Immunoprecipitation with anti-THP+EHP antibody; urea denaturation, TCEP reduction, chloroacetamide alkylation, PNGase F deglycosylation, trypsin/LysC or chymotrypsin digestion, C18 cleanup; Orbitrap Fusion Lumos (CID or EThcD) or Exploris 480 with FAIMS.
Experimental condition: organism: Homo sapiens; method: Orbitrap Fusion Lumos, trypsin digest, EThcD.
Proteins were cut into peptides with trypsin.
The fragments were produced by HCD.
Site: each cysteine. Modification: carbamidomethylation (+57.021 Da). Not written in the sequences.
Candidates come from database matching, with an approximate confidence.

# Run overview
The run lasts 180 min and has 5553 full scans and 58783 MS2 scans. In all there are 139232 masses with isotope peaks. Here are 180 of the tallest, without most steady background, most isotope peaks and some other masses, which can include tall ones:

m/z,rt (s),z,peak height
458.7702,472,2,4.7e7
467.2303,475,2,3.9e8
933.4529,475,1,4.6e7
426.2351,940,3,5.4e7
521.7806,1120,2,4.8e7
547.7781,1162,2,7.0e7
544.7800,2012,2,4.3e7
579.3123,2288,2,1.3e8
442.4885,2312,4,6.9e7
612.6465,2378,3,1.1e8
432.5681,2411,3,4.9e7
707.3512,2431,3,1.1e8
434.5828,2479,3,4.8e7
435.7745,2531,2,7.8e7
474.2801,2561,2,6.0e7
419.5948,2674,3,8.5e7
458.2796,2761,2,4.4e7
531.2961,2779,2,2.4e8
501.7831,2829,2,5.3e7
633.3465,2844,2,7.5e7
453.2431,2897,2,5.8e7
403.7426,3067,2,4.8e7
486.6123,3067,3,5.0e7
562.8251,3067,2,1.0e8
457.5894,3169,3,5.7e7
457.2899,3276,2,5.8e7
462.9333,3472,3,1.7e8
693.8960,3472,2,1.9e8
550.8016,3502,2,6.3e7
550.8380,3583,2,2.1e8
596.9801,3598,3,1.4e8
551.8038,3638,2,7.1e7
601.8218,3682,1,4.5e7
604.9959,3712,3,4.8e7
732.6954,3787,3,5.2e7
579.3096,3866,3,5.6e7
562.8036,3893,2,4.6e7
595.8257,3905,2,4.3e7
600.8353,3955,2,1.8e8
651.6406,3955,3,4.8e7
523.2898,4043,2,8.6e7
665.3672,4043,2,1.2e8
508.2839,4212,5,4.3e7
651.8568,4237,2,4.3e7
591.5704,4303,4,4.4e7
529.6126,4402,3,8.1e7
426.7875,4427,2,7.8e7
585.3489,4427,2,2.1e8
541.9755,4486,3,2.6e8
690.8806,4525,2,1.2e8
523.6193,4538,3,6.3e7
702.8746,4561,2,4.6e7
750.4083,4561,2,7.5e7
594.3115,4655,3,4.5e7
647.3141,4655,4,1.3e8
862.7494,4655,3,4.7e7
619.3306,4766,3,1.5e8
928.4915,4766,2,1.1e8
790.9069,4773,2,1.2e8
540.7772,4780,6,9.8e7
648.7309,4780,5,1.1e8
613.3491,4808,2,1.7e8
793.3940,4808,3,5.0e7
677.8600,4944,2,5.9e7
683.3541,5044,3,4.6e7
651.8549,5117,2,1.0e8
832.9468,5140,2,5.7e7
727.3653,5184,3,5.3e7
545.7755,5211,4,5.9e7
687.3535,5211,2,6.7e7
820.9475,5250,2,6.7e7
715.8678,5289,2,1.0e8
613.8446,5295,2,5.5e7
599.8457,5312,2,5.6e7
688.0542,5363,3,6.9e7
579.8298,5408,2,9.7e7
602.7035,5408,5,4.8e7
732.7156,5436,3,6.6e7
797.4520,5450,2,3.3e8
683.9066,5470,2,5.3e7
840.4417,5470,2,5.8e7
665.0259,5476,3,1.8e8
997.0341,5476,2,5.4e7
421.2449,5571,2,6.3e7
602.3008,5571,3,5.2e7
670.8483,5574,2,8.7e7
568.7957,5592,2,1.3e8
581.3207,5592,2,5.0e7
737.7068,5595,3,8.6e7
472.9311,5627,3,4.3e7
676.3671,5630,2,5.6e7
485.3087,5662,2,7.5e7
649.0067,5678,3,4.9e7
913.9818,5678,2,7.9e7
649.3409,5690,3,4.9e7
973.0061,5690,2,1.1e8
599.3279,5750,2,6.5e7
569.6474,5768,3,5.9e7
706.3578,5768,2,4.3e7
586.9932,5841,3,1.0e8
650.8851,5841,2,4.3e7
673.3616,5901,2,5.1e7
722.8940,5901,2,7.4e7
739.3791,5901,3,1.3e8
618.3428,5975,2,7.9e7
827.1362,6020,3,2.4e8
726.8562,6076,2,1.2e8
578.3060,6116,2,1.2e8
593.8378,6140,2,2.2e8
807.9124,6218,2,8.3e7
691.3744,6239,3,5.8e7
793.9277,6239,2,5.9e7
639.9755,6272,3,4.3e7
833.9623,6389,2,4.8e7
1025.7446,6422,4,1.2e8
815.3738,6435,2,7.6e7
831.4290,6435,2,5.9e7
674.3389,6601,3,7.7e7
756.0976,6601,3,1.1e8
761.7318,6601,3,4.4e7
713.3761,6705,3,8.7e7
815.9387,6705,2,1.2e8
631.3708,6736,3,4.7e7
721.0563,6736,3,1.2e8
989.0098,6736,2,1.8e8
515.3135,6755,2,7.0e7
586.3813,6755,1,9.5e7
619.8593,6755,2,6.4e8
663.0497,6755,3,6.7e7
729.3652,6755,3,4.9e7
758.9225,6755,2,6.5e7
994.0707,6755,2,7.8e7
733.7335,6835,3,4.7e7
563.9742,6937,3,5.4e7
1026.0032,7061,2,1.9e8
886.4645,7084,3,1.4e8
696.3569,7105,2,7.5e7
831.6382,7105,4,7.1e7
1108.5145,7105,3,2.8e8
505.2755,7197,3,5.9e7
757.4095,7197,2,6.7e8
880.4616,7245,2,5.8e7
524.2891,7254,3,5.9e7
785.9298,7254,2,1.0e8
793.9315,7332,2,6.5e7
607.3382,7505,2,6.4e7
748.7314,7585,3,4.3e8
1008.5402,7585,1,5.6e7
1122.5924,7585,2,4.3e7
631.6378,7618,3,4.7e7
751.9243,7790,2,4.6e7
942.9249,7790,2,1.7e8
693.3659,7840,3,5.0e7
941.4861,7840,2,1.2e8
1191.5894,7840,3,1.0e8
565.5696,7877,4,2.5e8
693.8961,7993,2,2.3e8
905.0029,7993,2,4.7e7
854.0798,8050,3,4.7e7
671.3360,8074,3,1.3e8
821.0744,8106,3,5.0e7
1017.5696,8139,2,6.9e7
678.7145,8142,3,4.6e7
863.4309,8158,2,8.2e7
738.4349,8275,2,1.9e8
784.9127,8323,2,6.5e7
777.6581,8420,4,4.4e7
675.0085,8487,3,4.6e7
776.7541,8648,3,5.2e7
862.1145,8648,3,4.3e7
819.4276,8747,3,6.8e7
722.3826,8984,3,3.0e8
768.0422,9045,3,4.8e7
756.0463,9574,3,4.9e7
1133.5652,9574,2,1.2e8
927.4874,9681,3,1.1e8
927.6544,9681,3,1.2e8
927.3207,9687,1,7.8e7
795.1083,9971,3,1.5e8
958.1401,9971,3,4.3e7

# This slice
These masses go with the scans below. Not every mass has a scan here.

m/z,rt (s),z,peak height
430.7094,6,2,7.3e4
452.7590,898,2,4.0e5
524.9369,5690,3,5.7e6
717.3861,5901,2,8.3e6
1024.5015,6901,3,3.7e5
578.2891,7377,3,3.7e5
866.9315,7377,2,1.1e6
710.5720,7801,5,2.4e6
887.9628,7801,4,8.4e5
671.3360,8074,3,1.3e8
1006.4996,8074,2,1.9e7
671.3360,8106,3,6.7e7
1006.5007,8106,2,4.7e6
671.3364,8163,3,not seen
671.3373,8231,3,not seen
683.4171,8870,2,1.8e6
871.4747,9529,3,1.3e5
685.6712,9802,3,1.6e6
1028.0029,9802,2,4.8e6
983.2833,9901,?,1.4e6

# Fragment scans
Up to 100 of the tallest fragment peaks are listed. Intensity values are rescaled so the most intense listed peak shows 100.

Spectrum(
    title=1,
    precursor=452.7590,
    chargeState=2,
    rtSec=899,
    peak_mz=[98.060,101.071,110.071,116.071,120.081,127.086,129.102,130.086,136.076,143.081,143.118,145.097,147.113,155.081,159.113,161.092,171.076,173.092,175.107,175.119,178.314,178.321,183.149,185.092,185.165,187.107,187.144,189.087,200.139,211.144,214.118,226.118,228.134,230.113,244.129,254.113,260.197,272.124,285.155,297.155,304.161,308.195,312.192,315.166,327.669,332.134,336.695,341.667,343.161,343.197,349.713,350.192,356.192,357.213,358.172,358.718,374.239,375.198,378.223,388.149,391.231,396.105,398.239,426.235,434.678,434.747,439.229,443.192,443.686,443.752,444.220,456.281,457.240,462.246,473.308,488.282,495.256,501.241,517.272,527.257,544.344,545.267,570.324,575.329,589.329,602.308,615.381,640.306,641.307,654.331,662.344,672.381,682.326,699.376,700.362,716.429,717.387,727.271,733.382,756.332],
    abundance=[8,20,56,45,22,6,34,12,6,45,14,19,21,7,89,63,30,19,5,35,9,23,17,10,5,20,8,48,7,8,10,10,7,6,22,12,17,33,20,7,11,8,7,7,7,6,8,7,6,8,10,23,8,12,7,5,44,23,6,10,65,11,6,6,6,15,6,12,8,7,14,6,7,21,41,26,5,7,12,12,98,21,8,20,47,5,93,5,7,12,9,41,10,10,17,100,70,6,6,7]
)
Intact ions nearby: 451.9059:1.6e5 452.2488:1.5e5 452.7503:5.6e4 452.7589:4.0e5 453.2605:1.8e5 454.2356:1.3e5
Possible sequences:
#1 STTAAVNLK (prob. 99%)
Assignments: 147.11 [y1+ +K] | 260.20 [y2+ +L] | 374.24 [y3+ +N] | 473.31 [y4+ +V] | 544.34 [y5+ +A] | 615.38 [y6+ +A] | 308.20 [y6++] | 716.43 [y7+ +T] | 358.72 [y7++] | 189.09 [b2+ +ST] | 129.10 [y1-H2O+] | 130.09 [y1-NH3+] | 357.21 [y3-NH3+] | 456.28 [y4-NH3+] | 349.71 [y7-H2O++] | 171.08 [b2-H2O+] | 272.12 [b3-H2O+] | 343.16 [b4-H2O+] | 161.09 [a2+] | 443.75 [precursor-H2O++] | 226.12 [int. TAA-H2O] | 244.13 [int. TAA] | 285.16 [int. AVN] | 343.20 [int. TAAV] | 356.19 [int. AAVN] | 398.24 [int. AVNL]
Probably mixed in: RSAETHPLTWR/3 at m/z 451.91, with 175.12 [y1+] | 444.22 [b4+] | 462.25 [y3+] | 545.27 [b5+] | 575.33 [y4+] | 672.38 [y5+] | 682.33 [b6+]

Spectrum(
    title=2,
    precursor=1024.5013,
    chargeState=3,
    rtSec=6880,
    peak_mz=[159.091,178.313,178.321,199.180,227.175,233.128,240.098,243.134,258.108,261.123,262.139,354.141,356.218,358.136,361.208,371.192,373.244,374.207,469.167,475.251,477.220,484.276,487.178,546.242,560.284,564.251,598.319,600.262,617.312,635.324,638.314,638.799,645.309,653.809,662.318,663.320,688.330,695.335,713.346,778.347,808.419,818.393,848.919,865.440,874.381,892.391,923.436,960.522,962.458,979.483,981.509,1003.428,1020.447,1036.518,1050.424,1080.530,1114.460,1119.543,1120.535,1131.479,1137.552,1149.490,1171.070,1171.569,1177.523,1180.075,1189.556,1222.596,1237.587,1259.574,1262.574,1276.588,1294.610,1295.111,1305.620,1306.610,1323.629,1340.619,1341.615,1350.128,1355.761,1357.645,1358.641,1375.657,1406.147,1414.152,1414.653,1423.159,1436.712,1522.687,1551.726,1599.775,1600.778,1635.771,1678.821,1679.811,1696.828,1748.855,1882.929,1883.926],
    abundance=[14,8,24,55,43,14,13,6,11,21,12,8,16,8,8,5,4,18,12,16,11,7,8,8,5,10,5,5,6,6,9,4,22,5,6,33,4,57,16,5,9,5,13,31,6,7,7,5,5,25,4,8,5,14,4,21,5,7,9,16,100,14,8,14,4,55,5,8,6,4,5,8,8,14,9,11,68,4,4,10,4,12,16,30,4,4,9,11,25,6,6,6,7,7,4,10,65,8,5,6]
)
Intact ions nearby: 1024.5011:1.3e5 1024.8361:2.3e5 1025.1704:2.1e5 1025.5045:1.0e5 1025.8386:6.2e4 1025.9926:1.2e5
Possible sequences:
#1 LLEQNDPGNAHSVPYLWGTNGIGYNVDK (prob. 99%)
Assignments: 262.14 [y2+ +DK] | 361.21 [y3+ +V] | 475.25 [y4+ +N] | 638.31 [y5+ +Y] | 695.34 [y6+ +G] | 808.42 [y7+ +I] | 865.44 [y8+ +G] | 979.48 [y9+ +N] | 1080.53 [y10+ +T] | 1137.55 [y11+ +G] | 1323.63 [y12+ +W] | 662.32 [y12++] | 1436.71 [y13+ +L] | 1599.78 [y14+ +Y] | 1696.83 [y15+ +P] | 848.92 [y15++] | 1882.93 [y17+ +SV] | 1180.08 [y22++] | 1237.59 [y23++ +D] | 1294.61 [y24++ +N] | 1358.64 [y25++ +Q] | 1423.16 [y26++ +E] | 227.18 [b2+ +LL] | 356.22 [b3+ +E] | 484.28 [b4+ +Q] | 598.32 [b5+ +N] | 713.35 [b6+ +D] | 1189.56 [b11+] | 1276.59 [b12+ +S] | 638.80 [b12++] | 1375.66 [b13+ +V] | 688.33 [b13++] | 1635.77 [b15+ +PY] | 818.39 [b15++] | 1748.86 [b16+ +L] | 962.46 [y9-NH3+] | 1119.54 [y11-H2O+] | 1120.54 [y11-NH3+] | 1305.62 [y12-H2O+] | 1306.61 [y12-NH3+] | 653.81 [y12-NH3++] | 1678.82 [y15-H2O+] | 1679.81 [y15-NH3+] | 1171.07 [y22-H2O++] | 1350.13 [y25-NH3++] | 1414.15 [y26-H2O++] | 1414.65 [y26-NH3++] | 1259.57 [b12-NH3+] | 1357.65 [b13-H2O+] | 199.18 [a2+] | 233.13 [int. PY-CO] | 240.10 [int. EQ-H2O] | 243.13 [int. LE] | 258.11 [int. EQ] | 261.12 [int. PY] | 358.14 [int. QND] | 371.19 [int. LEQ] | 374.21 [int. PYL] | 477.22 [int. PGNAH] | 487.18 [int. EQND] | 560.28 [int. PYLW] | 564.25 [int. PGNAHS] | 617.31 [int. PYLWG] | 159.09 [imm W] | 1171.57 [y22-H2O++ M+1] | 1295.11 [y24++ M+1] | 1600.78 [y14+ M+1] | 1883.93 [y17+ M+1]

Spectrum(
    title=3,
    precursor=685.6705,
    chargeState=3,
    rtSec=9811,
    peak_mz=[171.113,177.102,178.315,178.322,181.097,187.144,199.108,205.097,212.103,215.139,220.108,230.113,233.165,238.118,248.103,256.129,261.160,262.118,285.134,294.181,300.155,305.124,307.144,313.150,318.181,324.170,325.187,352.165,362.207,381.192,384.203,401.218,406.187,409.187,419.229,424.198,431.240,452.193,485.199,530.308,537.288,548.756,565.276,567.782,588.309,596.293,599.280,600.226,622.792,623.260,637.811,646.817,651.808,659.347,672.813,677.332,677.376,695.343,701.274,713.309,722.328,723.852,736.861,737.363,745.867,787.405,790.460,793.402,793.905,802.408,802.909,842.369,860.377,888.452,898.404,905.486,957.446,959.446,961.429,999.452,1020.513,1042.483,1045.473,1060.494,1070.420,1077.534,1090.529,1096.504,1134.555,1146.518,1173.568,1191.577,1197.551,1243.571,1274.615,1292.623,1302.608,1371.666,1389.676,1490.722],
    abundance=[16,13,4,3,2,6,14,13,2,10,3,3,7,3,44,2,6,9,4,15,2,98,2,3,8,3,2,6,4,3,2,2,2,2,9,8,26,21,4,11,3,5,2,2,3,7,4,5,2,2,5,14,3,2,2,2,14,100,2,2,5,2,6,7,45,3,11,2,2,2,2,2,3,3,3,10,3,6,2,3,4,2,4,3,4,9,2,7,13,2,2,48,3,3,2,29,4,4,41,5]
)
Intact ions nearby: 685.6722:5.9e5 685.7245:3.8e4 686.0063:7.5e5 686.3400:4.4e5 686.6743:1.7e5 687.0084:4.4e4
Possible sequences:
#1 [+43.0058]-GFGFITPTGGGDDLFVHFK (prob. 85%)
Assignments: 294.18 [y2+ +FK] | 431.24 [y3+ +H] | 530.31 [y4+ +V] | 677.38 [y5+ +F] | 790.46 [y6+ +L] | 905.49 [y7+ +D] | 1020.51 [y8+ +D] | 1077.53 [y9+ +G] | 1134.56 [y10+ +G] | 567.78 [y10++] | 1191.58 [y11+ +G] | 596.29 [y11++] | 1292.62 [y12+ +T] | 646.82 [y12++] | 1389.68 [y13+ +P] | 695.34 [y13++] | 1490.72 [y14+ +T] | 745.87 [y14++] | 802.41 [y15++ +I] | 248.10 [b2+ +[+43.0058]-GF] | 305.12 [b3+ +G] | 452.19 [b4+ +F] | 565.28 [b5+ +I] | 888.45 [y7-NH3+] | 1173.57 [y11-H2O+] | 1274.62 [y12-H2O+] | 637.81 [y12-H2O++] | 1371.67 [y13-H2O+] | 736.86 [y14-H2O++] | 793.40 [y15-H2O++] | 220.11 [a2+] | 424.20 [a4+] | 171.11 [int. TP-CO] | 177.10 [int. FG-CO] | 181.10 [int. TP-H2O] | 187.14 [int. IT-CO] | 199.11 [int. TP] | 205.10 [int. FG] | 215.14 [int. IT] | 233.17 [int. FI-CO] | 238.12 [int. PTG-H2O] | 256.13 [int. PTG] | 261.16 [int. FI] | 285.13 [int. HF] | 300.16 [int. TPT] | 313.15 [int. PTGG] | 318.18 [int. GFI] | 352.17 [int. FGF] | 362.21 [int. FIT] | 384.20 [int. FVH] | 419.23 [int. GFIT] | 485.20 [int. PTGGGD] | 737.36 [y14-H2O++ M+1] | 793.91 [y15-H2O++ M+1] | 802.91 [y15++ M+1]

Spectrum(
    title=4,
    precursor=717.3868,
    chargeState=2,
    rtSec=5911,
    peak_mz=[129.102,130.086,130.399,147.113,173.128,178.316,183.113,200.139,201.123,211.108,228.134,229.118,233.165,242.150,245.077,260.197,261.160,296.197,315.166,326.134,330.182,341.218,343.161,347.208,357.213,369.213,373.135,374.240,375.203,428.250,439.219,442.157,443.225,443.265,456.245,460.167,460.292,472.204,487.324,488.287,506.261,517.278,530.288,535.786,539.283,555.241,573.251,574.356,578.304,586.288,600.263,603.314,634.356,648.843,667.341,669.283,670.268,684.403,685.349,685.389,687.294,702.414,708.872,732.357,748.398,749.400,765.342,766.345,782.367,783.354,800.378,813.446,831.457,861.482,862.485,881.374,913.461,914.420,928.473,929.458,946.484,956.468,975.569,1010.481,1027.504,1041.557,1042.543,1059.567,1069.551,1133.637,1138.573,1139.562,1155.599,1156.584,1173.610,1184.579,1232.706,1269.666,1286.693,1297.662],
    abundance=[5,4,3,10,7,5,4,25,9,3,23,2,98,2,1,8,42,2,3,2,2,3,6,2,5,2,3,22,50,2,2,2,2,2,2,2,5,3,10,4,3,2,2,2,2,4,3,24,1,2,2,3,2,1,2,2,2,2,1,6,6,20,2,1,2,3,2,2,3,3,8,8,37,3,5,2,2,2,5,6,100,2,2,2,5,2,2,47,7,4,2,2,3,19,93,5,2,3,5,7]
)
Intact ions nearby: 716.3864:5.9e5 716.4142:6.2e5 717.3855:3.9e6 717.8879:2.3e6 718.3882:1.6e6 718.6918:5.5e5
Possible sequences:
#1 FLNLDEQSLNIK (prob. 95%)
Assignments: 147.11 [y1+ +K] | 260.20 [y2+ +I] | 374.24 [y3+ +N] | 487.32 [y4+ +L] | 574.36 [y5+ +S] | 702.41 [y6+ +Q] | 831.46 [y7+ +E] | 946.48 [y8+ +D] | 1059.57 [y9+ +L] | 530.29 [y9++] | 1173.61 [y10+ +N] | 1286.69 [y11+ +L] | 261.16 [b2+ +FL] | 375.20 [b3+ +N] | 488.29 [b4+ +L] | 603.31 [b5+ +D] | 732.36 [b6+ +E] | 129.10 [y1-H2O+] | 130.09 [y1-NH3+] | 357.21 [y3-NH3+] | 684.40 [y6-H2O+] | 685.39 [y6-NH3+] | 813.45 [y7-H2O+] | 928.47 [y8-H2O+] | 929.46 [y8-NH3+] | 1041.56 [y9-H2O+] | 1042.54 [y9-NH3+] | 1155.60 [y10-H2O+] | 578.30 [y10-H2O++] | 586.29 [b5-NH3+] | 233.17 [a2+] | 347.21 [a3+] | 460.29 [a4+] | 708.87 [precursor-NH3++] | 173.13 [int. SL-CO] | 183.11 [int. SL-H2O] | 200.14 [int. LN-CO] | 201.12 [int. SL] | 228.13 [int. LN] | 229.12 [int. LD] | 245.08 [int. DE] | 315.17 [int. SLN] | 341.22 [int. LNL] | 343.16 [int. NLD] | 373.14 [int. DEQ] | 428.25 [int. SLNI] | 443.23 [int. QSLN] | 456.25 [int. LNLD] | 460.17 [int. DEQS] | 472.20 [int. NLDE]

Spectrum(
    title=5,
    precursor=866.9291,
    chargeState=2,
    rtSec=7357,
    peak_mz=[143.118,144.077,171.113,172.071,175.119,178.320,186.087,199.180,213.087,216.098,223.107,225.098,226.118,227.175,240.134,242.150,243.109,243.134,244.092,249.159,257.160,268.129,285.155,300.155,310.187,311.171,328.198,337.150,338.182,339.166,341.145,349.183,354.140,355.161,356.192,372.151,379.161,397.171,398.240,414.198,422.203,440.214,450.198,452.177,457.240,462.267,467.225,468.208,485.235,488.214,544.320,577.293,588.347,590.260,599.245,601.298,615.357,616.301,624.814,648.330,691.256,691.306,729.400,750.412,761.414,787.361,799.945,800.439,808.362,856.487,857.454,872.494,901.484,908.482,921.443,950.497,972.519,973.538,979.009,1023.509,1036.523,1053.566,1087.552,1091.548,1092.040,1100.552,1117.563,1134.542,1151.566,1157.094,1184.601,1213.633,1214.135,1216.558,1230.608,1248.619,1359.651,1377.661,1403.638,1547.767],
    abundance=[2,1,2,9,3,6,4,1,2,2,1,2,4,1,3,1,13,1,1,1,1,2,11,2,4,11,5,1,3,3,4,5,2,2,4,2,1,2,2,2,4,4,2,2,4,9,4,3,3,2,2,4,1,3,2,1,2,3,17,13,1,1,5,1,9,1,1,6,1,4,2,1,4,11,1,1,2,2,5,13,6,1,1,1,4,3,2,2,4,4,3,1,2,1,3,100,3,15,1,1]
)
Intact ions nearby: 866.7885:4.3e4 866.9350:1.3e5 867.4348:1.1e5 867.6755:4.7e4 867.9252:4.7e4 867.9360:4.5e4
Possible sequences:
#1 ANGLEPQDFIADISSR (prob. 99%)
Assignments: 175.12 [y1+ +R] | 349.18 [y3+ +SS] | 462.27 [y4+ +I] | 577.29 [y5+ +D] | 648.33 [y6+ +A] | 761.41 [y7+ +I] | 908.48 [y8+ +F] | 1023.51 [y9+ +D] | 1151.57 [y10+ +Q] | 1248.62 [y11+ +P] | 624.81 [y11++] | 1377.66 [y12+ +E] | 1547.77 [y14+ +GL] | 186.09 [b2+ +AN] | 243.11 [b3+ +G] | 356.19 [b4+ +L] | 485.24 [b5+ +E] | 1134.54 [y10-NH3+] | 1230.61 [y11-H2O+] | 616.30 [y11-NH3++] | 1359.65 [y12-H2O+] | 225.10 [b3-H2O+] | 338.18 [b4-H2O+] | 339.17 [b4-NH3+] | 467.23 [b5-H2O+] | 468.21 [b5-NH3+] | 328.20 [a4+] | 457.24 [a5+] | 143.12 [int. GL-CO] | 144.08 [int. NG-CO] | 171.11 [int. GL] | 172.07 [int. NG] | 226.12 [int. PQ] | 243.13 [int. LE] | 244.09 [int. QD] | 285.16 [int. NGL] | 300.16 [int. GLE] | 337.15 [int. EPQ-H2O] | 341.15 [int. PQD] | 355.16 [int. EPQ] | 414.20 [int. NGLE] | 488.21 [int. PQDF] | 601.30 [int. PQDFI]
Probably mixed in: NTDFAAFIGAQSLQKPAEYDDPDATANANLAAR/4 at m/z 867.42, with 216.10 [b2+] | 544.32 [y5+] | 615.36 [y6+] | 729.40 [y7+] | 800.44 [y8+] | 901.48 [y9+] | 972.52 [y10+] | 1087.55 [y11+] | 1184.60 [y12+]

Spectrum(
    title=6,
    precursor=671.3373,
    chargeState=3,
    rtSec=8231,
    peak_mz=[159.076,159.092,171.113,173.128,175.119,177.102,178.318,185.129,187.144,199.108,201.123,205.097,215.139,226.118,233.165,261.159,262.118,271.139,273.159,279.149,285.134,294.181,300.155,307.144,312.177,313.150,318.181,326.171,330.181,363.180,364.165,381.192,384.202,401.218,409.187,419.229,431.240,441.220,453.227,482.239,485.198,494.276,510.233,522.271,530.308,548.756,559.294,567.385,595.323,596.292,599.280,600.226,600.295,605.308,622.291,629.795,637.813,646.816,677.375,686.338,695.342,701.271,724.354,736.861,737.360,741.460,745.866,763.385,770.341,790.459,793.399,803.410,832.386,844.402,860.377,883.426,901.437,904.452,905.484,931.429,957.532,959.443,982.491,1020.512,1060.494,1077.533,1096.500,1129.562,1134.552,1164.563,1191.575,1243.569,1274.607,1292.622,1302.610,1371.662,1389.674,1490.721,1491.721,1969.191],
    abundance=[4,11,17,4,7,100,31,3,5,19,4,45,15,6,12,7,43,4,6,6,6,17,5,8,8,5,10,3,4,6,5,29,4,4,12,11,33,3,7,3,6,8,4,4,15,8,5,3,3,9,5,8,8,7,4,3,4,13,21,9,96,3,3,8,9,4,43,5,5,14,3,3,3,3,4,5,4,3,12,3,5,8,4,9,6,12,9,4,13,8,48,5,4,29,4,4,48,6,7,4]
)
Against scan 3, the neutral mass is about 43.00 Da lighter. Recurring here: that scan's y11+, y11++, y12+, y12++, y13+, y13++, y14+ and y14++. Moved by the same mass: scan 3's b2+ to 205.10, b3+ to 262.12, b4+ to 409.19, b5+ to 522.27.
Possible sequences:
#1 GFGFITPTGGGDDLFVHFK (prob. 99%)
Assignments: 294.18 [y2+ +FK] | 431.24 [y3+ +H] | 530.31 [y4+ +V] | 677.38 [y5+ +F] | 790.46 [y6+ +L] | 905.48 [y7+ +D] | 1020.51 [y8+ +D] | 1077.53 [y9+ +G] | 1134.55 [y10+ +G] | 1191.58 [y11+ +G] | 596.29 [y11++] | 1292.62 [y12+ +T] | 646.82 [y12++] | 1389.67 [y13+ +P] | 695.34 [y13++] | 1490.72 [y14+ +T] | 745.87 [y14++] | 904.45 [y17++ +GFI] | 205.10 [b2+ +GF] | 262.12 [b3+ +G] | 409.19 [b4+ +F] | 522.27 [b5+ +I] | 1274.61 [y12-H2O+] | 637.81 [y12-H2O++] | 1371.66 [y13-H2O+] | 686.34 [y13-H2O++] | 736.86 [y14-H2O++] | 793.40 [y15-H2O++] | 605.31 [b6-H2O+] | 803.41 [b8-H2O+] | 177.10 [a2+] | 381.19 [a4+] | 494.28 [a5+] | 159.08 [int. TG] | 171.11 [int. TP-CO] | 187.14 [int. IT-CO] | 199.11 [int. TP] | 215.14 [int. IT] | 233.17 [int. FI-CO] | 261.16 [int. FI] | 285.13 [int. HF] | 300.16 [int. TPT] | 313.15 [int. PTGG] | 318.18 [int. GFI] | 384.20 [int. FVH] | 419.23 [int. GFIT] | 485.20 [int. PTGGGD] | 737.36 [y14-H2O++ M+1] | 1491.72 [y14+ M+1]

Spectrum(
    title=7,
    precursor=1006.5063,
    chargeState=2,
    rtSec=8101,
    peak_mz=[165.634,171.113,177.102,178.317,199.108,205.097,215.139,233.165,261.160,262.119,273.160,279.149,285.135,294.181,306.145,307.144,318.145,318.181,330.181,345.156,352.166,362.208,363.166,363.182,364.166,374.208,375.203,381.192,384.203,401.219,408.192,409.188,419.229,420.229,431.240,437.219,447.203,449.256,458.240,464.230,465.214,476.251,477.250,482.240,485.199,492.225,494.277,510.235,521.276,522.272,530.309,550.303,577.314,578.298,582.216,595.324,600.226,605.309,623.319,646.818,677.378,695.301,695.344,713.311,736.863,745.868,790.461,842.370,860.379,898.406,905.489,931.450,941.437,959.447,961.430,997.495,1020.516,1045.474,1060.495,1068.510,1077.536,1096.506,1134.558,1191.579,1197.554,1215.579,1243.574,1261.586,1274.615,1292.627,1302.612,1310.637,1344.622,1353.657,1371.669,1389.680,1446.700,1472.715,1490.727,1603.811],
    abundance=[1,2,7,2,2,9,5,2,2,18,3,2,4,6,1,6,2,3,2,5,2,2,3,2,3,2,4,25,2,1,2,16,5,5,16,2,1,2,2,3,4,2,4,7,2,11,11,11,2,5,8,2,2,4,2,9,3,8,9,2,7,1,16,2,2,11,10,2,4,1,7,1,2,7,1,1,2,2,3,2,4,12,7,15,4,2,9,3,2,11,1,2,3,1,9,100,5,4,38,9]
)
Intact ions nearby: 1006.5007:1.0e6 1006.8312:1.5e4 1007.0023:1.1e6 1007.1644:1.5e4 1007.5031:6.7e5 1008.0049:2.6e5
The same neutral mass as scan 6, at another charge, but 2 min earlier. The peaks in common include scan 6's y10+, y11+, y12+, y12++, y13+, y13++, y14+ and y14++.
Possible sequences:
#1 GFGFITPTGGGDDLFVHFK (prob. 90%)
Assignments: 294.18 [y2+ +FK] | 431.24 [y3+ +H] | 530.31 [y4+ +V] | 677.38 [y5+ +F] | 790.46 [y6+ +L] | 905.49 [y7+ +D] | 1020.52 [y8+ +D] | 1077.54 [y9+ +G] | 1134.56 [y10+ +G] | 1191.58 [y11+ +G] | 1292.63 [y12+ +T] | 646.82 [y12++] | 1389.68 [y13+ +P] | 695.34 [y13++] | 1490.73 [y14+ +T] | 745.87 [y14++] | 1603.81 [y15+ +I] | 205.10 [b2+ +GF] | 262.12 [b3+ +G] | 409.19 [b4+ +F] | 522.27 [b5+ +I] | 623.32 [b6+ +T] | 1274.62 [y12-H2O+] | 1371.67 [y13-H2O+] | 1472.72 [y14-H2O+] | 736.86 [y14-H2O++] | 605.31 [b6-H2O+] | 177.10 [a2+] | 381.19 [a4+] | 494.28 [a5+] | 595.32 [a6+] | 997.50 [precursor-H2O++] | 171.11 [int. TP-CO] | 199.11 [int. TP] | 215.14 [int. IT] | 233.17 [int. FI-CO] | 261.16 [int. FI] | 285.14 [int. HF] | 318.18 [int. GFI] | 352.17 [int. FGF] | 362.21 [int. FIT] | 384.20 [int. FVH] | 419.23 [int. GFIT] | 485.20 [int. PTGGGD]

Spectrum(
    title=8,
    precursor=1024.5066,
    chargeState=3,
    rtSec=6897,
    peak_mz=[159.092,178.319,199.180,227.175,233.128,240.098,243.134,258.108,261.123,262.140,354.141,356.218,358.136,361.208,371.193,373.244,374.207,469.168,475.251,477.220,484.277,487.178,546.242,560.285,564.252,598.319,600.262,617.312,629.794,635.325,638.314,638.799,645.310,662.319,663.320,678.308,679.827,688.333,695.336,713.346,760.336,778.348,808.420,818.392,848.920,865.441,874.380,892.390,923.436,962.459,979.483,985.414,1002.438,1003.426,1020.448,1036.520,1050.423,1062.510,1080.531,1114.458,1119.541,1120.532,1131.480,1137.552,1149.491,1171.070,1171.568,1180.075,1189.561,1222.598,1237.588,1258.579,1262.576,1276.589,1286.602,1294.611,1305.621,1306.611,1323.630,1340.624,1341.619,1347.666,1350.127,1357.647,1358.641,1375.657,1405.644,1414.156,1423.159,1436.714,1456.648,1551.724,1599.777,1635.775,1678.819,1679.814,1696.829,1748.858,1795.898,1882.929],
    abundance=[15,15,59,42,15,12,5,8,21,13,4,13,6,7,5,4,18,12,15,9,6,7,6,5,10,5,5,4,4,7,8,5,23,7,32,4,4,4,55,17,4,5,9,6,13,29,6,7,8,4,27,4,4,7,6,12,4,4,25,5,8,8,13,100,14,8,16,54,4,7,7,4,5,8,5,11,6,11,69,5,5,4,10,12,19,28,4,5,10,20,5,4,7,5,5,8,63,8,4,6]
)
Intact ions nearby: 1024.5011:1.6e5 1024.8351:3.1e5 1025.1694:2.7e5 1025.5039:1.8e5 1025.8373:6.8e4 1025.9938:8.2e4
The same precursor as scan 2 and at about the same time. Recurring here: scan 2's y15+, y15++, y17+, y22++, y23++, y24++, y25++ and y26++.
Possible sequences:
#1 LLEQNDPGNAHSVPYLWGTNGIGYNVDK (prob. 90%)
Assignments: 262.14 [y2+ +DK] | 361.21 [y3+ +V] | 475.25 [y4+ +N] | 638.31 [y5+ +Y] | 695.34 [y6+ +G] | 808.42 [y7+ +I] | 865.44 [y8+ +G] | 979.48 [y9+ +N] | 1080.53 [y10+ +T] | 1137.55 [y11+ +G] | 1323.63 [y12+ +W] | 662.32 [y12++] | 1436.71 [y13+ +L] | 1599.78 [y14+ +Y] | 1696.83 [y15+ +P] | 848.92 [y15++] | 1795.90 [y16+ +V] | 1882.93 [y17+ +S] | 1180.08 [y22++] | 1237.59 [y23++ +D] | 1294.61 [y24++ +N] | 1358.64 [y25++ +Q] | 1423.16 [y26++ +E] | 227.18 [b2+ +LL] | 356.22 [b3+ +E] | 484.28 [b4+ +Q] | 598.32 [b5+ +N] | 713.35 [b6+ +D] | 1189.56 [b11+] | 1276.59 [b12+ +S] | 638.80 [b12++] | 1375.66 [b13+ +V] | 688.33 [b13++] | 1635.78 [b15+ +PY] | 818.39 [b15++] | 1748.86 [b16+ +L] | 678.31 [y6-NH3+] | 962.46 [y9-NH3+] | 1119.54 [y11-H2O+] | 1120.53 [y11-NH3+] | 1305.62 [y12-H2O+] | 1306.61 [y12-NH3+] | 1678.82 [y15-H2O+] | 1679.81 [y15-NH3+] | 1171.07 [y22-H2O++] | 1350.13 [y25-NH3++] | 1414.16 [y26-H2O++] | 1258.58 [b12-H2O+] | 629.79 [b12-H2O++] | 1357.65 [b13-H2O+] | 199.18 [a2+] | 1347.67 [a13+] | 233.13 [int. PY-CO] | 240.10 [int. EQ-H2O] | 243.13 [int. LE] | 258.11 [int. EQ] | 261.12 [int. PY] | 358.14 [int. QND] | 371.19 [int. LEQ] | 374.21 [int. PYL] | 477.22 [int. PGNAH] | 487.18 [int. EQND] | 560.29 [int. PYLW] | 564.25 [int. PGNAHS] | 617.31 [int. PYLWG] | 159.09 [imm W] | 1171.57 [y22-H2O++ M+1]

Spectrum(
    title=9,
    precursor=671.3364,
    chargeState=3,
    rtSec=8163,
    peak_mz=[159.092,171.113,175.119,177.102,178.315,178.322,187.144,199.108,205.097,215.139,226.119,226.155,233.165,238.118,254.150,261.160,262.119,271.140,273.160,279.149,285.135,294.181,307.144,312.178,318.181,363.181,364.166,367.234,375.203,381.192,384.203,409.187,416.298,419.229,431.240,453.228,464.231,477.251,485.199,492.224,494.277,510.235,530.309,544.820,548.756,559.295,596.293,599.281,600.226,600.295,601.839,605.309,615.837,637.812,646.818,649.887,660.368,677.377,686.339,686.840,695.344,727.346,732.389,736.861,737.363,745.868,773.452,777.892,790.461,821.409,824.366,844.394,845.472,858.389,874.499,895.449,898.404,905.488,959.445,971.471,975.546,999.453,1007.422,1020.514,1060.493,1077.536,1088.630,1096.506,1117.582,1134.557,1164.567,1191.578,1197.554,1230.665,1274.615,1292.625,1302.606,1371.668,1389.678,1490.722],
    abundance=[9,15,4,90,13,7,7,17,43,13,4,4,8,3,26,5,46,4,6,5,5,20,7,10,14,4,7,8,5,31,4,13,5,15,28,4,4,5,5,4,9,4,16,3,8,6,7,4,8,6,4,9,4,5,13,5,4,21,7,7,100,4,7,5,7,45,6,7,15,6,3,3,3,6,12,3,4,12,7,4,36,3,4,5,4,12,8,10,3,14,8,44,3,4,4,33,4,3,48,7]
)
Same precursor as scan 6. The peaks in common include that scan's y11+, y11++, y12+, y12++, y13+, y13++, y14+ and y14++.
Possible sequences:
#1 GFGFITPTGGGDDLFVHFK (prob. 99%)
Assignments: 294.18 [y2+ +FK] | 431.24 [y3+ +H] | 530.31 [y4+ +V] | 677.38 [y5+ +F] | 790.46 [y6+ +L] | 905.49 [y7+ +D] | 1020.51 [y8+ +D] | 1077.54 [y9+ +G] | 1134.56 [y10+ +G] | 1191.58 [y11+ +G] | 596.29 [y11++] | 1292.63 [y12+ +T] | 646.82 [y12++] | 1389.68 [y13+ +P] | 695.34 [y13++] | 1490.72 [y14+ +T] | 745.87 [y14++] | 205.10 [b2+ +GF] | 262.12 [b3+ +G] | 409.19 [b4+ +F] | 1274.62 [y12-H2O+] | 637.81 [y12-H2O++] | 1371.67 [y13-H2O+] | 686.34 [y13-H2O++] | 736.86 [y14-H2O++] | 895.45 [y17-H2O++] | 605.31 [b6-H2O+] | 177.10 [a2+] | 381.19 [a4+] | 171.11 [int. TP-CO] | 187.14 [int. IT-CO] | 199.11 [int. TP] | 215.14 [int. IT] | 233.17 [int. FI-CO] | 261.16 [int. FI] | 285.14 [int. HF] | 318.18 [int. GFI] | 384.20 [int. FVH] | 419.23 [int. GFIT] | 485.20 [int. PTGGGD] | 686.84 [y13-H2O++ M+1] | 737.36 [y14-H2O++ M+1]

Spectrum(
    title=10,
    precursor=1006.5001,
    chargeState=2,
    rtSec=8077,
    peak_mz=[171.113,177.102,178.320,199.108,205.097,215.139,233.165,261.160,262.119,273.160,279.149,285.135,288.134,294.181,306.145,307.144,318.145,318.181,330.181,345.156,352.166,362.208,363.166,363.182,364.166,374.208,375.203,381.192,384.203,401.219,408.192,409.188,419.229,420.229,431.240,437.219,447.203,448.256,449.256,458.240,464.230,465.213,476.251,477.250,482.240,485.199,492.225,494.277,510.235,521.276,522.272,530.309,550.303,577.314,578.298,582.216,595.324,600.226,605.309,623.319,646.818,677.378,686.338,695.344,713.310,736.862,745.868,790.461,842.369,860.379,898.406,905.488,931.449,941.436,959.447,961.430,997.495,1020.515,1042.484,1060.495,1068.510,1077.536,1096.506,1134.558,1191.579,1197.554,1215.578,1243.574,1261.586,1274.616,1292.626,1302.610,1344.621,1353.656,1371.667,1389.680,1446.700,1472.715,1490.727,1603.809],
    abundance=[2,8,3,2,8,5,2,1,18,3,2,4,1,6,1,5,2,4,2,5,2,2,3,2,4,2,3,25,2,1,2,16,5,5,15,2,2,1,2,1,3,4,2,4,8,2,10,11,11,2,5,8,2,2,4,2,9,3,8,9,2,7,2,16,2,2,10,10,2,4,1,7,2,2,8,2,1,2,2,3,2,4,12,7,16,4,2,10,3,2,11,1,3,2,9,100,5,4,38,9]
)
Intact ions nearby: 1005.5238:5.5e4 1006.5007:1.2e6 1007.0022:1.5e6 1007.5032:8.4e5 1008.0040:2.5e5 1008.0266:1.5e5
The same neutral mass as scan 9, in a different charge state. The peaks in common include that scan's y10+, y11+, y12+, y12++, y13+, y13++, y14+ and y14++.
Possible sequences:
#1 GFGFITPTGGGDDLFVHFK (prob. 99%)
Assignments: 294.18 [y2+ +FK] | 431.24 [y3+ +H] | 530.31 [y4+ +V] | 677.38 [y5+ +F] | 790.46 [y6+ +L] | 905.49 [y7+ +D] | 1020.52 [y8+ +D] | 1077.54 [y9+ +G] | 1134.56 [y10+ +G] | 1191.58 [y11+ +G] | 1292.63 [y12+ +T] | 646.82 [y12++] | 1389.68 [y13+ +P] | 695.34 [y13++] | 1490.73 [y14+ +T] | 745.87 [y14++] | 1603.81 [y15+ +I] | 205.10 [b2+ +GF] | 262.12 [b3+ +G] | 409.19 [b4+ +F] | 522.27 [b5+ +I] | 623.32 [b6+ +T] | 1274.62 [y12-H2O+] | 1371.67 [y13-H2O+] | 686.34 [y13-H2O++] | 1472.72 [y14-H2O+] | 736.86 [y14-H2O++] | 605.31 [b6-H2O+] | 177.10 [a2+] | 381.19 [a4+] | 494.28 [a5+] | 595.32 [a6+] | 997.50 [precursor-H2O++] | 171.11 [int. TP-CO] | 199.11 [int. TP] | 215.14 [int. IT] | 233.17 [int. FI-CO] | 261.16 [int. FI] | 285.14 [int. HF] | 318.18 [int. GFI] | 352.17 [int. FGF] | 362.21 [int. FIT] | 384.20 [int. FVH] | 419.23 [int. GFIT] | 485.20 [int. PTGGGD]

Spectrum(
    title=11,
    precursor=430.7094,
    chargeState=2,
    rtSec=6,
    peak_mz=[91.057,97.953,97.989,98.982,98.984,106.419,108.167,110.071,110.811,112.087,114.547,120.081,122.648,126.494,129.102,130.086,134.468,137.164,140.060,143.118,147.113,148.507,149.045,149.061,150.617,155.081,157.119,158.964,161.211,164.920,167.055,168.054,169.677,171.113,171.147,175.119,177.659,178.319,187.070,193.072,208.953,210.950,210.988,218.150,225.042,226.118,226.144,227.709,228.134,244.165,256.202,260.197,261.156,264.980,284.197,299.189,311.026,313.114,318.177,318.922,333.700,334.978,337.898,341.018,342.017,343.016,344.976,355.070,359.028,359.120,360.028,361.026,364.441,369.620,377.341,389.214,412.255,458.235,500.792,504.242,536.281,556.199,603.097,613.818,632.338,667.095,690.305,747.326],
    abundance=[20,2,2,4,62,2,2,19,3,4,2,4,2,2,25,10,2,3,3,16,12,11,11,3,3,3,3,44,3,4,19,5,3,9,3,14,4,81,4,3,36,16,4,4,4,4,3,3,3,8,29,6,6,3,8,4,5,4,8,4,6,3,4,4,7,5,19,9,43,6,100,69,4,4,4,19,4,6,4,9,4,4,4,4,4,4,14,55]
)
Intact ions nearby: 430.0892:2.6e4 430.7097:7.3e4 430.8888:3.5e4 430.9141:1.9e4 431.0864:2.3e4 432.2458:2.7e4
Possible sequences:
#1 LGGEDAGNK (prob. 99%)
Assignments: 147.11 [y1+ +K] | 261.16 [y2+ +N] | 318.18 [y3+ +G] | 389.21 [y4+ +A] | 504.24 [y5+ +D] | 690.31 [y7+ +GE] | 747.33 [y8+ +G] | 171.11 [b2+ +LG] | 228.13 [b3+ +G] | 129.10 [y1-H2O+] | 130.09 [y1-NH3+] | 143.12 [a2+]

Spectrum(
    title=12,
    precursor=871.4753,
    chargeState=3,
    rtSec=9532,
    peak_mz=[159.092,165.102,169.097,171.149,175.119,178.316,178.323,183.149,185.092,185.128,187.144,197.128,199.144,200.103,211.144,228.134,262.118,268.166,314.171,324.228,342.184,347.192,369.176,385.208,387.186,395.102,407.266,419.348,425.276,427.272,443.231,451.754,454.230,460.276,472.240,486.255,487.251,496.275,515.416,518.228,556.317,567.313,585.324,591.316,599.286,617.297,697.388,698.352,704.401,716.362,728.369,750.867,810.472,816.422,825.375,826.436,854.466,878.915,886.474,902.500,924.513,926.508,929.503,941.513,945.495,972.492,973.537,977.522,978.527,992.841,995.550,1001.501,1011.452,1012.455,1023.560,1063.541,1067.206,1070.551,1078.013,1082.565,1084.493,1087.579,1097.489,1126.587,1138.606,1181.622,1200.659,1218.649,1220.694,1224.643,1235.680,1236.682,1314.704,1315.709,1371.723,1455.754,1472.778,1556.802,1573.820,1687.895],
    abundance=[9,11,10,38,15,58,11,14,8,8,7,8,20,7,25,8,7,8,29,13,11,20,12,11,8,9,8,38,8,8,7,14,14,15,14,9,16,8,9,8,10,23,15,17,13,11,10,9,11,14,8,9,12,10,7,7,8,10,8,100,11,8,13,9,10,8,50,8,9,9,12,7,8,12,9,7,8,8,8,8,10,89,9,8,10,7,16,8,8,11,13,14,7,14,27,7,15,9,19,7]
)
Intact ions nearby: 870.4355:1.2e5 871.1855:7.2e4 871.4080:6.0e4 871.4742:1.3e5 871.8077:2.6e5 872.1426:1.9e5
Possible sequences:
#1 VVDASIMPIITTGNLNAPTIMIAEK (prob. 75%)
#2 VVDASIMPLITTGNLNAPTIMIAEK (prob. 25%)
Mass alone cannot separate the I and L versions.
Assignments (best match): 347.19 [y3+ +AEK] | 460.28 [y4+ +I] | 591.32 [y5+ +M] | 704.40 [y6+ +I] | 902.50 [y8+ +PT] | 451.75 [y8++] | 973.54 [y9+ +A] | 1087.58 [y10+ +N] | 1200.66 [y11+ +L] | 1314.70 [y12+ +N] | 1371.72 [y13+ +G] | 1472.78 [y14+ +T] | 1573.82 [y15+ +T] | 199.14 [b2+ +VV] | 314.17 [b3+ +D] | 385.21 [b4+ +A] | 472.24 [b5+ +S] | 585.32 [b6+ +I] | 716.36 [b7+ +M] | 926.51 [b9+ +PI] | 1070.55 [y10-NH3+] | 1455.75 [y14-NH3+] | 1556.80 [y15-NH3+] | 454.23 [b5-H2O+] | 567.31 [b6-H2O+] | 698.35 [b7-H2O+] | 171.15 [a2+] | 169.10 [int. AP] | 183.15 [int. PI-CO] | 185.13 [int. IA] | 211.14 [int. PI] | 228.13 [int. NL] | 324.23 [int. PII] | 342.18 [int. IMP] | 387.19 [int. DASI] | 425.28 [int. PIIT] | 443.23 [int. PTIM] | 556.32 [int. PTIMI]

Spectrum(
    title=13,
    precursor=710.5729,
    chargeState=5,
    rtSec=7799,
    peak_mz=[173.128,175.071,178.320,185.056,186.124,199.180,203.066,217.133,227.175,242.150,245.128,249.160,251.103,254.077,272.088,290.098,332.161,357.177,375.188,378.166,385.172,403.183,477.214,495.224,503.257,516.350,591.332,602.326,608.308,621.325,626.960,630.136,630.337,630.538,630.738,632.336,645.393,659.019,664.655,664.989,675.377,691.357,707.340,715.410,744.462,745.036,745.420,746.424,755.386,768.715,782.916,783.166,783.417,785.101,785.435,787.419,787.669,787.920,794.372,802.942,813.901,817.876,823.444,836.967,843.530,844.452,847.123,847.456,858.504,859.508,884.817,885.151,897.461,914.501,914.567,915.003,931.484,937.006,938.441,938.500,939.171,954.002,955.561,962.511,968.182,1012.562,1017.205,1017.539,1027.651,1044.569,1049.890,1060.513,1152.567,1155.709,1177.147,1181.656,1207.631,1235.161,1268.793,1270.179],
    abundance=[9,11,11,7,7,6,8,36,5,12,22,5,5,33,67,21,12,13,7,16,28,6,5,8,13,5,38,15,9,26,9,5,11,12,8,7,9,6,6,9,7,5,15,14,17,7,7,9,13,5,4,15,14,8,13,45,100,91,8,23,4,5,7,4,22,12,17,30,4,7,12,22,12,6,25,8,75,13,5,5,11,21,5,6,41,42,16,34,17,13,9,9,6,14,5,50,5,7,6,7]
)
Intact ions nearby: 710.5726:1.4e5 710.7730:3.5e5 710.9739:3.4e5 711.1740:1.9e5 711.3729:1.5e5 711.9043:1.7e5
Possible sequences:
#1 DSSIPFSYIADGSGKPVGYSHDIQLAVVEQLKK (prob. 99%)
Assignments: 516.35 [y4+] | 645.39 [y5+ +E] | 744.46 [y6+ +V] | 843.53 [y7+ +V] | 914.57 [y8+ +A] | 1027.65 [y9+ +L] | 1155.71 [y10+ +Q] | 1268.79 [y11+ +I] | 914.50 [y16++] | 1012.56 [y18++ +PV] | 675.38 [y18+++] | 1177.15 [y22++] | 785.10 [y22+++] | 823.44 [y23+++ +D] | 1270.18 [y24++ +A] | 847.12 [y24+++] | 884.82 [y25+++ +I] | 939.17 [y26+++ +Y] | 968.18 [y27+++ +S] | 1017.21 [y28+++ +F] | 203.07 [b2+ +DS] | 290.10 [b3+ +S] | 403.18 [b4+ +I] | 185.06 [b2-H2O+] | 272.09 [b3-H2O+] | 385.17 [b4-H2O+] | 175.07 [a2+] | 375.19 [a4+] | 332.16 [int. PFS] | 357.18 [int. DIQ] | 495.22 [int. PFSY] | 608.31 [int. PFSYI] | 785.44 [y22+++ M+1] | 847.46 [y24+++ M+1] | 885.15 [y25+++ M+1] | 915.00 [y16++ M+1] | 1017.54 [y28+++ M+1]

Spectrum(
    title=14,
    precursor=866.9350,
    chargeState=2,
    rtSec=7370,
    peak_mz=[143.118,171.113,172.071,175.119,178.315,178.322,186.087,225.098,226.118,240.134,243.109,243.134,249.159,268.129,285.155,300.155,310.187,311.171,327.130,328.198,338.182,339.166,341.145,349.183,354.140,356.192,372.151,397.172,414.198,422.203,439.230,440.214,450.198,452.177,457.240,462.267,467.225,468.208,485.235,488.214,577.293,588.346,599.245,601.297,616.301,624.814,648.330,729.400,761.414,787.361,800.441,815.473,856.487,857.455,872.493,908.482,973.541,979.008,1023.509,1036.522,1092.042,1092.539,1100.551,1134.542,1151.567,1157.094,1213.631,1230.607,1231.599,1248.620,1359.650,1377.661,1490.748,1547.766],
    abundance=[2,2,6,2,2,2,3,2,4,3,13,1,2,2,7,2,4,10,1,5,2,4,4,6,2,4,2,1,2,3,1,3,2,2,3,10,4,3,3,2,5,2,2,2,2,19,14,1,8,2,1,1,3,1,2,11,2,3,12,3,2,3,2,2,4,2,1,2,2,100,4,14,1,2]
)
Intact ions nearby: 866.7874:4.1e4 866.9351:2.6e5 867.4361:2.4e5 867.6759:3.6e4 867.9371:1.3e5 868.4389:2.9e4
The same precursor as scan 5 and at about the same time. The peaks in common include scan 5's y7+, y8+, y9+, y10+, y11+, y11++, y12+ and y14+.
Possible sequences:
#1 ANGLEPQDFIADISSR (prob. 90%)
Assignments: 175.12 [y1+ +R] | 349.18 [y3+ +SS] | 462.27 [y4+ +I] | 577.29 [y5+ +D] | 648.33 [y6+ +A] | 761.41 [y7+ +I] | 908.48 [y8+ +F] | 1023.51 [y9+ +D] | 1151.57 [y10+ +Q] | 1248.62 [y11+ +P] | 624.81 [y11++] | 1377.66 [y12+ +E] | 1490.75 [y13+ +L] | 1547.77 [y14+ +G] | 186.09 [b2+ +AN] | 243.11 [b3+ +G] | 356.19 [b4+ +L] | 485.24 [b5+ +E] | 1134.54 [y10-NH3+] | 1230.61 [y11-H2O+] | 1231.60 [y11-NH3+] | 616.30 [y11-NH3++] | 1359.65 [y12-H2O+] | 225.10 [b3-H2O+] | 338.18 [b4-H2O+] | 339.17 [b4-NH3+] | 467.23 [b5-H2O+] | 468.21 [b5-NH3+] | 328.20 [a4+] | 457.24 [a5+] | 143.12 [int. GL-CO] | 171.11 [int. GL] | 172.07 [int. NG] | 226.12 [int. PQ] | 243.13 [int. LE] | 285.16 [int. NGL] | 300.16 [int. GLE] | 341.15 [int. PQD] | 414.20 [int. NGLE] | 488.21 [int. PQDF] | 601.30 [int. PQDFI]

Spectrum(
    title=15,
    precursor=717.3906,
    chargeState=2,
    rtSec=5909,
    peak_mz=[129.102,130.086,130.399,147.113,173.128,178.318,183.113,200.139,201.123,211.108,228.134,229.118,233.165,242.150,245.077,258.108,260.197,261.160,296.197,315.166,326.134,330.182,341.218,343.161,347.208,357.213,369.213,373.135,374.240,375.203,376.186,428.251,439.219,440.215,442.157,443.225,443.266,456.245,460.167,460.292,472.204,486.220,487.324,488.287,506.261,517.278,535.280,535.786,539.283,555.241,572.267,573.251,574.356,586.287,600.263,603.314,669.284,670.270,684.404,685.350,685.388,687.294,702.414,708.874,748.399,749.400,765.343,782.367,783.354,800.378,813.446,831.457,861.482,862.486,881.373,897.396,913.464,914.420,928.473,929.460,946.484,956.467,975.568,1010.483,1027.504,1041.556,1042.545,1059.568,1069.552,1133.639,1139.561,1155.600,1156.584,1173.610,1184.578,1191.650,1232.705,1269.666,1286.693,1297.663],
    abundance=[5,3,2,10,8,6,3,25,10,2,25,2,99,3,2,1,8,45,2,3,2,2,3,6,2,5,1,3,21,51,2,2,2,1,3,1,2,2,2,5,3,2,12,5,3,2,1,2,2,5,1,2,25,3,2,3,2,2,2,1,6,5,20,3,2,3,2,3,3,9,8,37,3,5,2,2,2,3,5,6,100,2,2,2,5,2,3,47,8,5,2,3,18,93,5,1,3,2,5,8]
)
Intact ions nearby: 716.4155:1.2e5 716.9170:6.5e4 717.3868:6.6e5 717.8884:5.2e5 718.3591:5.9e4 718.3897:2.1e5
Same precursor as scan 4 and at about the same time. Shared peaks include scan 4's y4+, y5+, y6+, y7+, y8+, y9+, y10+ and y11+.
Possible sequences:
#1 FLNLDEQSLNIK (prob. 90%)
Assignments: 147.11 [y1+ +K] | 260.20 [y2+ +I] | 374.24 [y3+ +N] | 487.32 [y4+ +L] | 574.36 [y5+ +S] | 702.41 [y6+ +Q] | 831.46 [y7+ +E] | 946.48 [y8+ +D] | 1059.57 [y9+ +L] | 1173.61 [y10+ +N] | 1286.69 [y11+ +L] | 261.16 [b2+ +FL] | 375.20 [b3+ +N] | 488.29 [b4+ +L] | 603.31 [b5+ +D] | 129.10 [y1-H2O+] | 130.09 [y1-NH3+] | 357.21 [y3-NH3+] | 684.40 [y6-H2O+] | 685.39 [y6-NH3+] | 813.45 [y7-H2O+] | 928.47 [y8-H2O+] | 929.46 [y8-NH3+] | 1041.56 [y9-H2O+] | 1042.55 [y9-NH3+] | 1155.60 [y10-H2O+] | 586.29 [b5-NH3+] | 233.17 [a2+] | 347.21 [a3+] | 460.29 [a4+] | 708.87 [precursor-NH3++] | 173.13 [int. SL-CO] | 183.11 [int. SL-H2O] | 200.14 [int. LN-CO] | 201.12 [int. SL] | 228.13 [int. LN] | 229.12 [int. LD] | 245.08 [int. DE] | 258.11 [int. EQ] | 315.17 [int. SLN] | 341.22 [int. LNL] | 343.16 [int. NLD] | 373.14 [int. DEQ] | 428.25 [int. SLNI] | 443.23 [int. QSLN] | 456.25 [int. LNLD] | 460.17 [int. DEQS] | 472.20 [int. NLDE] | 486.22 [int. LDEQ]

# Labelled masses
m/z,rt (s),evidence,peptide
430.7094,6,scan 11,LGGEDAGNK
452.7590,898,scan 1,STTAAVNLK
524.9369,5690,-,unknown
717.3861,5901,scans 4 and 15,FLNLDEQSLNIK
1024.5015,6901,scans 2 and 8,LLEQNDPGNAHSVPYLWGTNGIGYNVDK
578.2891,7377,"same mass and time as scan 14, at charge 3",ANGLEPQDFIADISSR
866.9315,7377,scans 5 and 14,ANGLEPQDFIADISSR
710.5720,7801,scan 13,DSSIPFSYIADGSGKPVGYSHDIQLAVVEQLKK
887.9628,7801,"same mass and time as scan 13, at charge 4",DSSIPFSYIADGSGKPVGYSHDIQLAVVEQLKK
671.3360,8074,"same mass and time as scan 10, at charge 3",GFGFITPTGGGDDLFVHFK
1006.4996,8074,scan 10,GFGFITPTGGGDDLFVHFK
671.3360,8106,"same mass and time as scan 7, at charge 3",GFGFITPTGGGDDLFVHFK
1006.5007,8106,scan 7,GFGFITPTGGGDDLFVHFK
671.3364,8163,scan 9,GFGFITPTGGGDDLFVHFK
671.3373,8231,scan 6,GFGFITPTGGGDDLFVHFK
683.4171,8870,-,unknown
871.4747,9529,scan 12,VVDASIMPIITTGNLNAPTIMIAEK (I or L uncertain)
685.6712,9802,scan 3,[+43.0058]-GFGFITPTGGGDDLFVHFK
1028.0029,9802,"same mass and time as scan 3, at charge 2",[+43.0058]-GFGFITPTGGGDDLFVHFK
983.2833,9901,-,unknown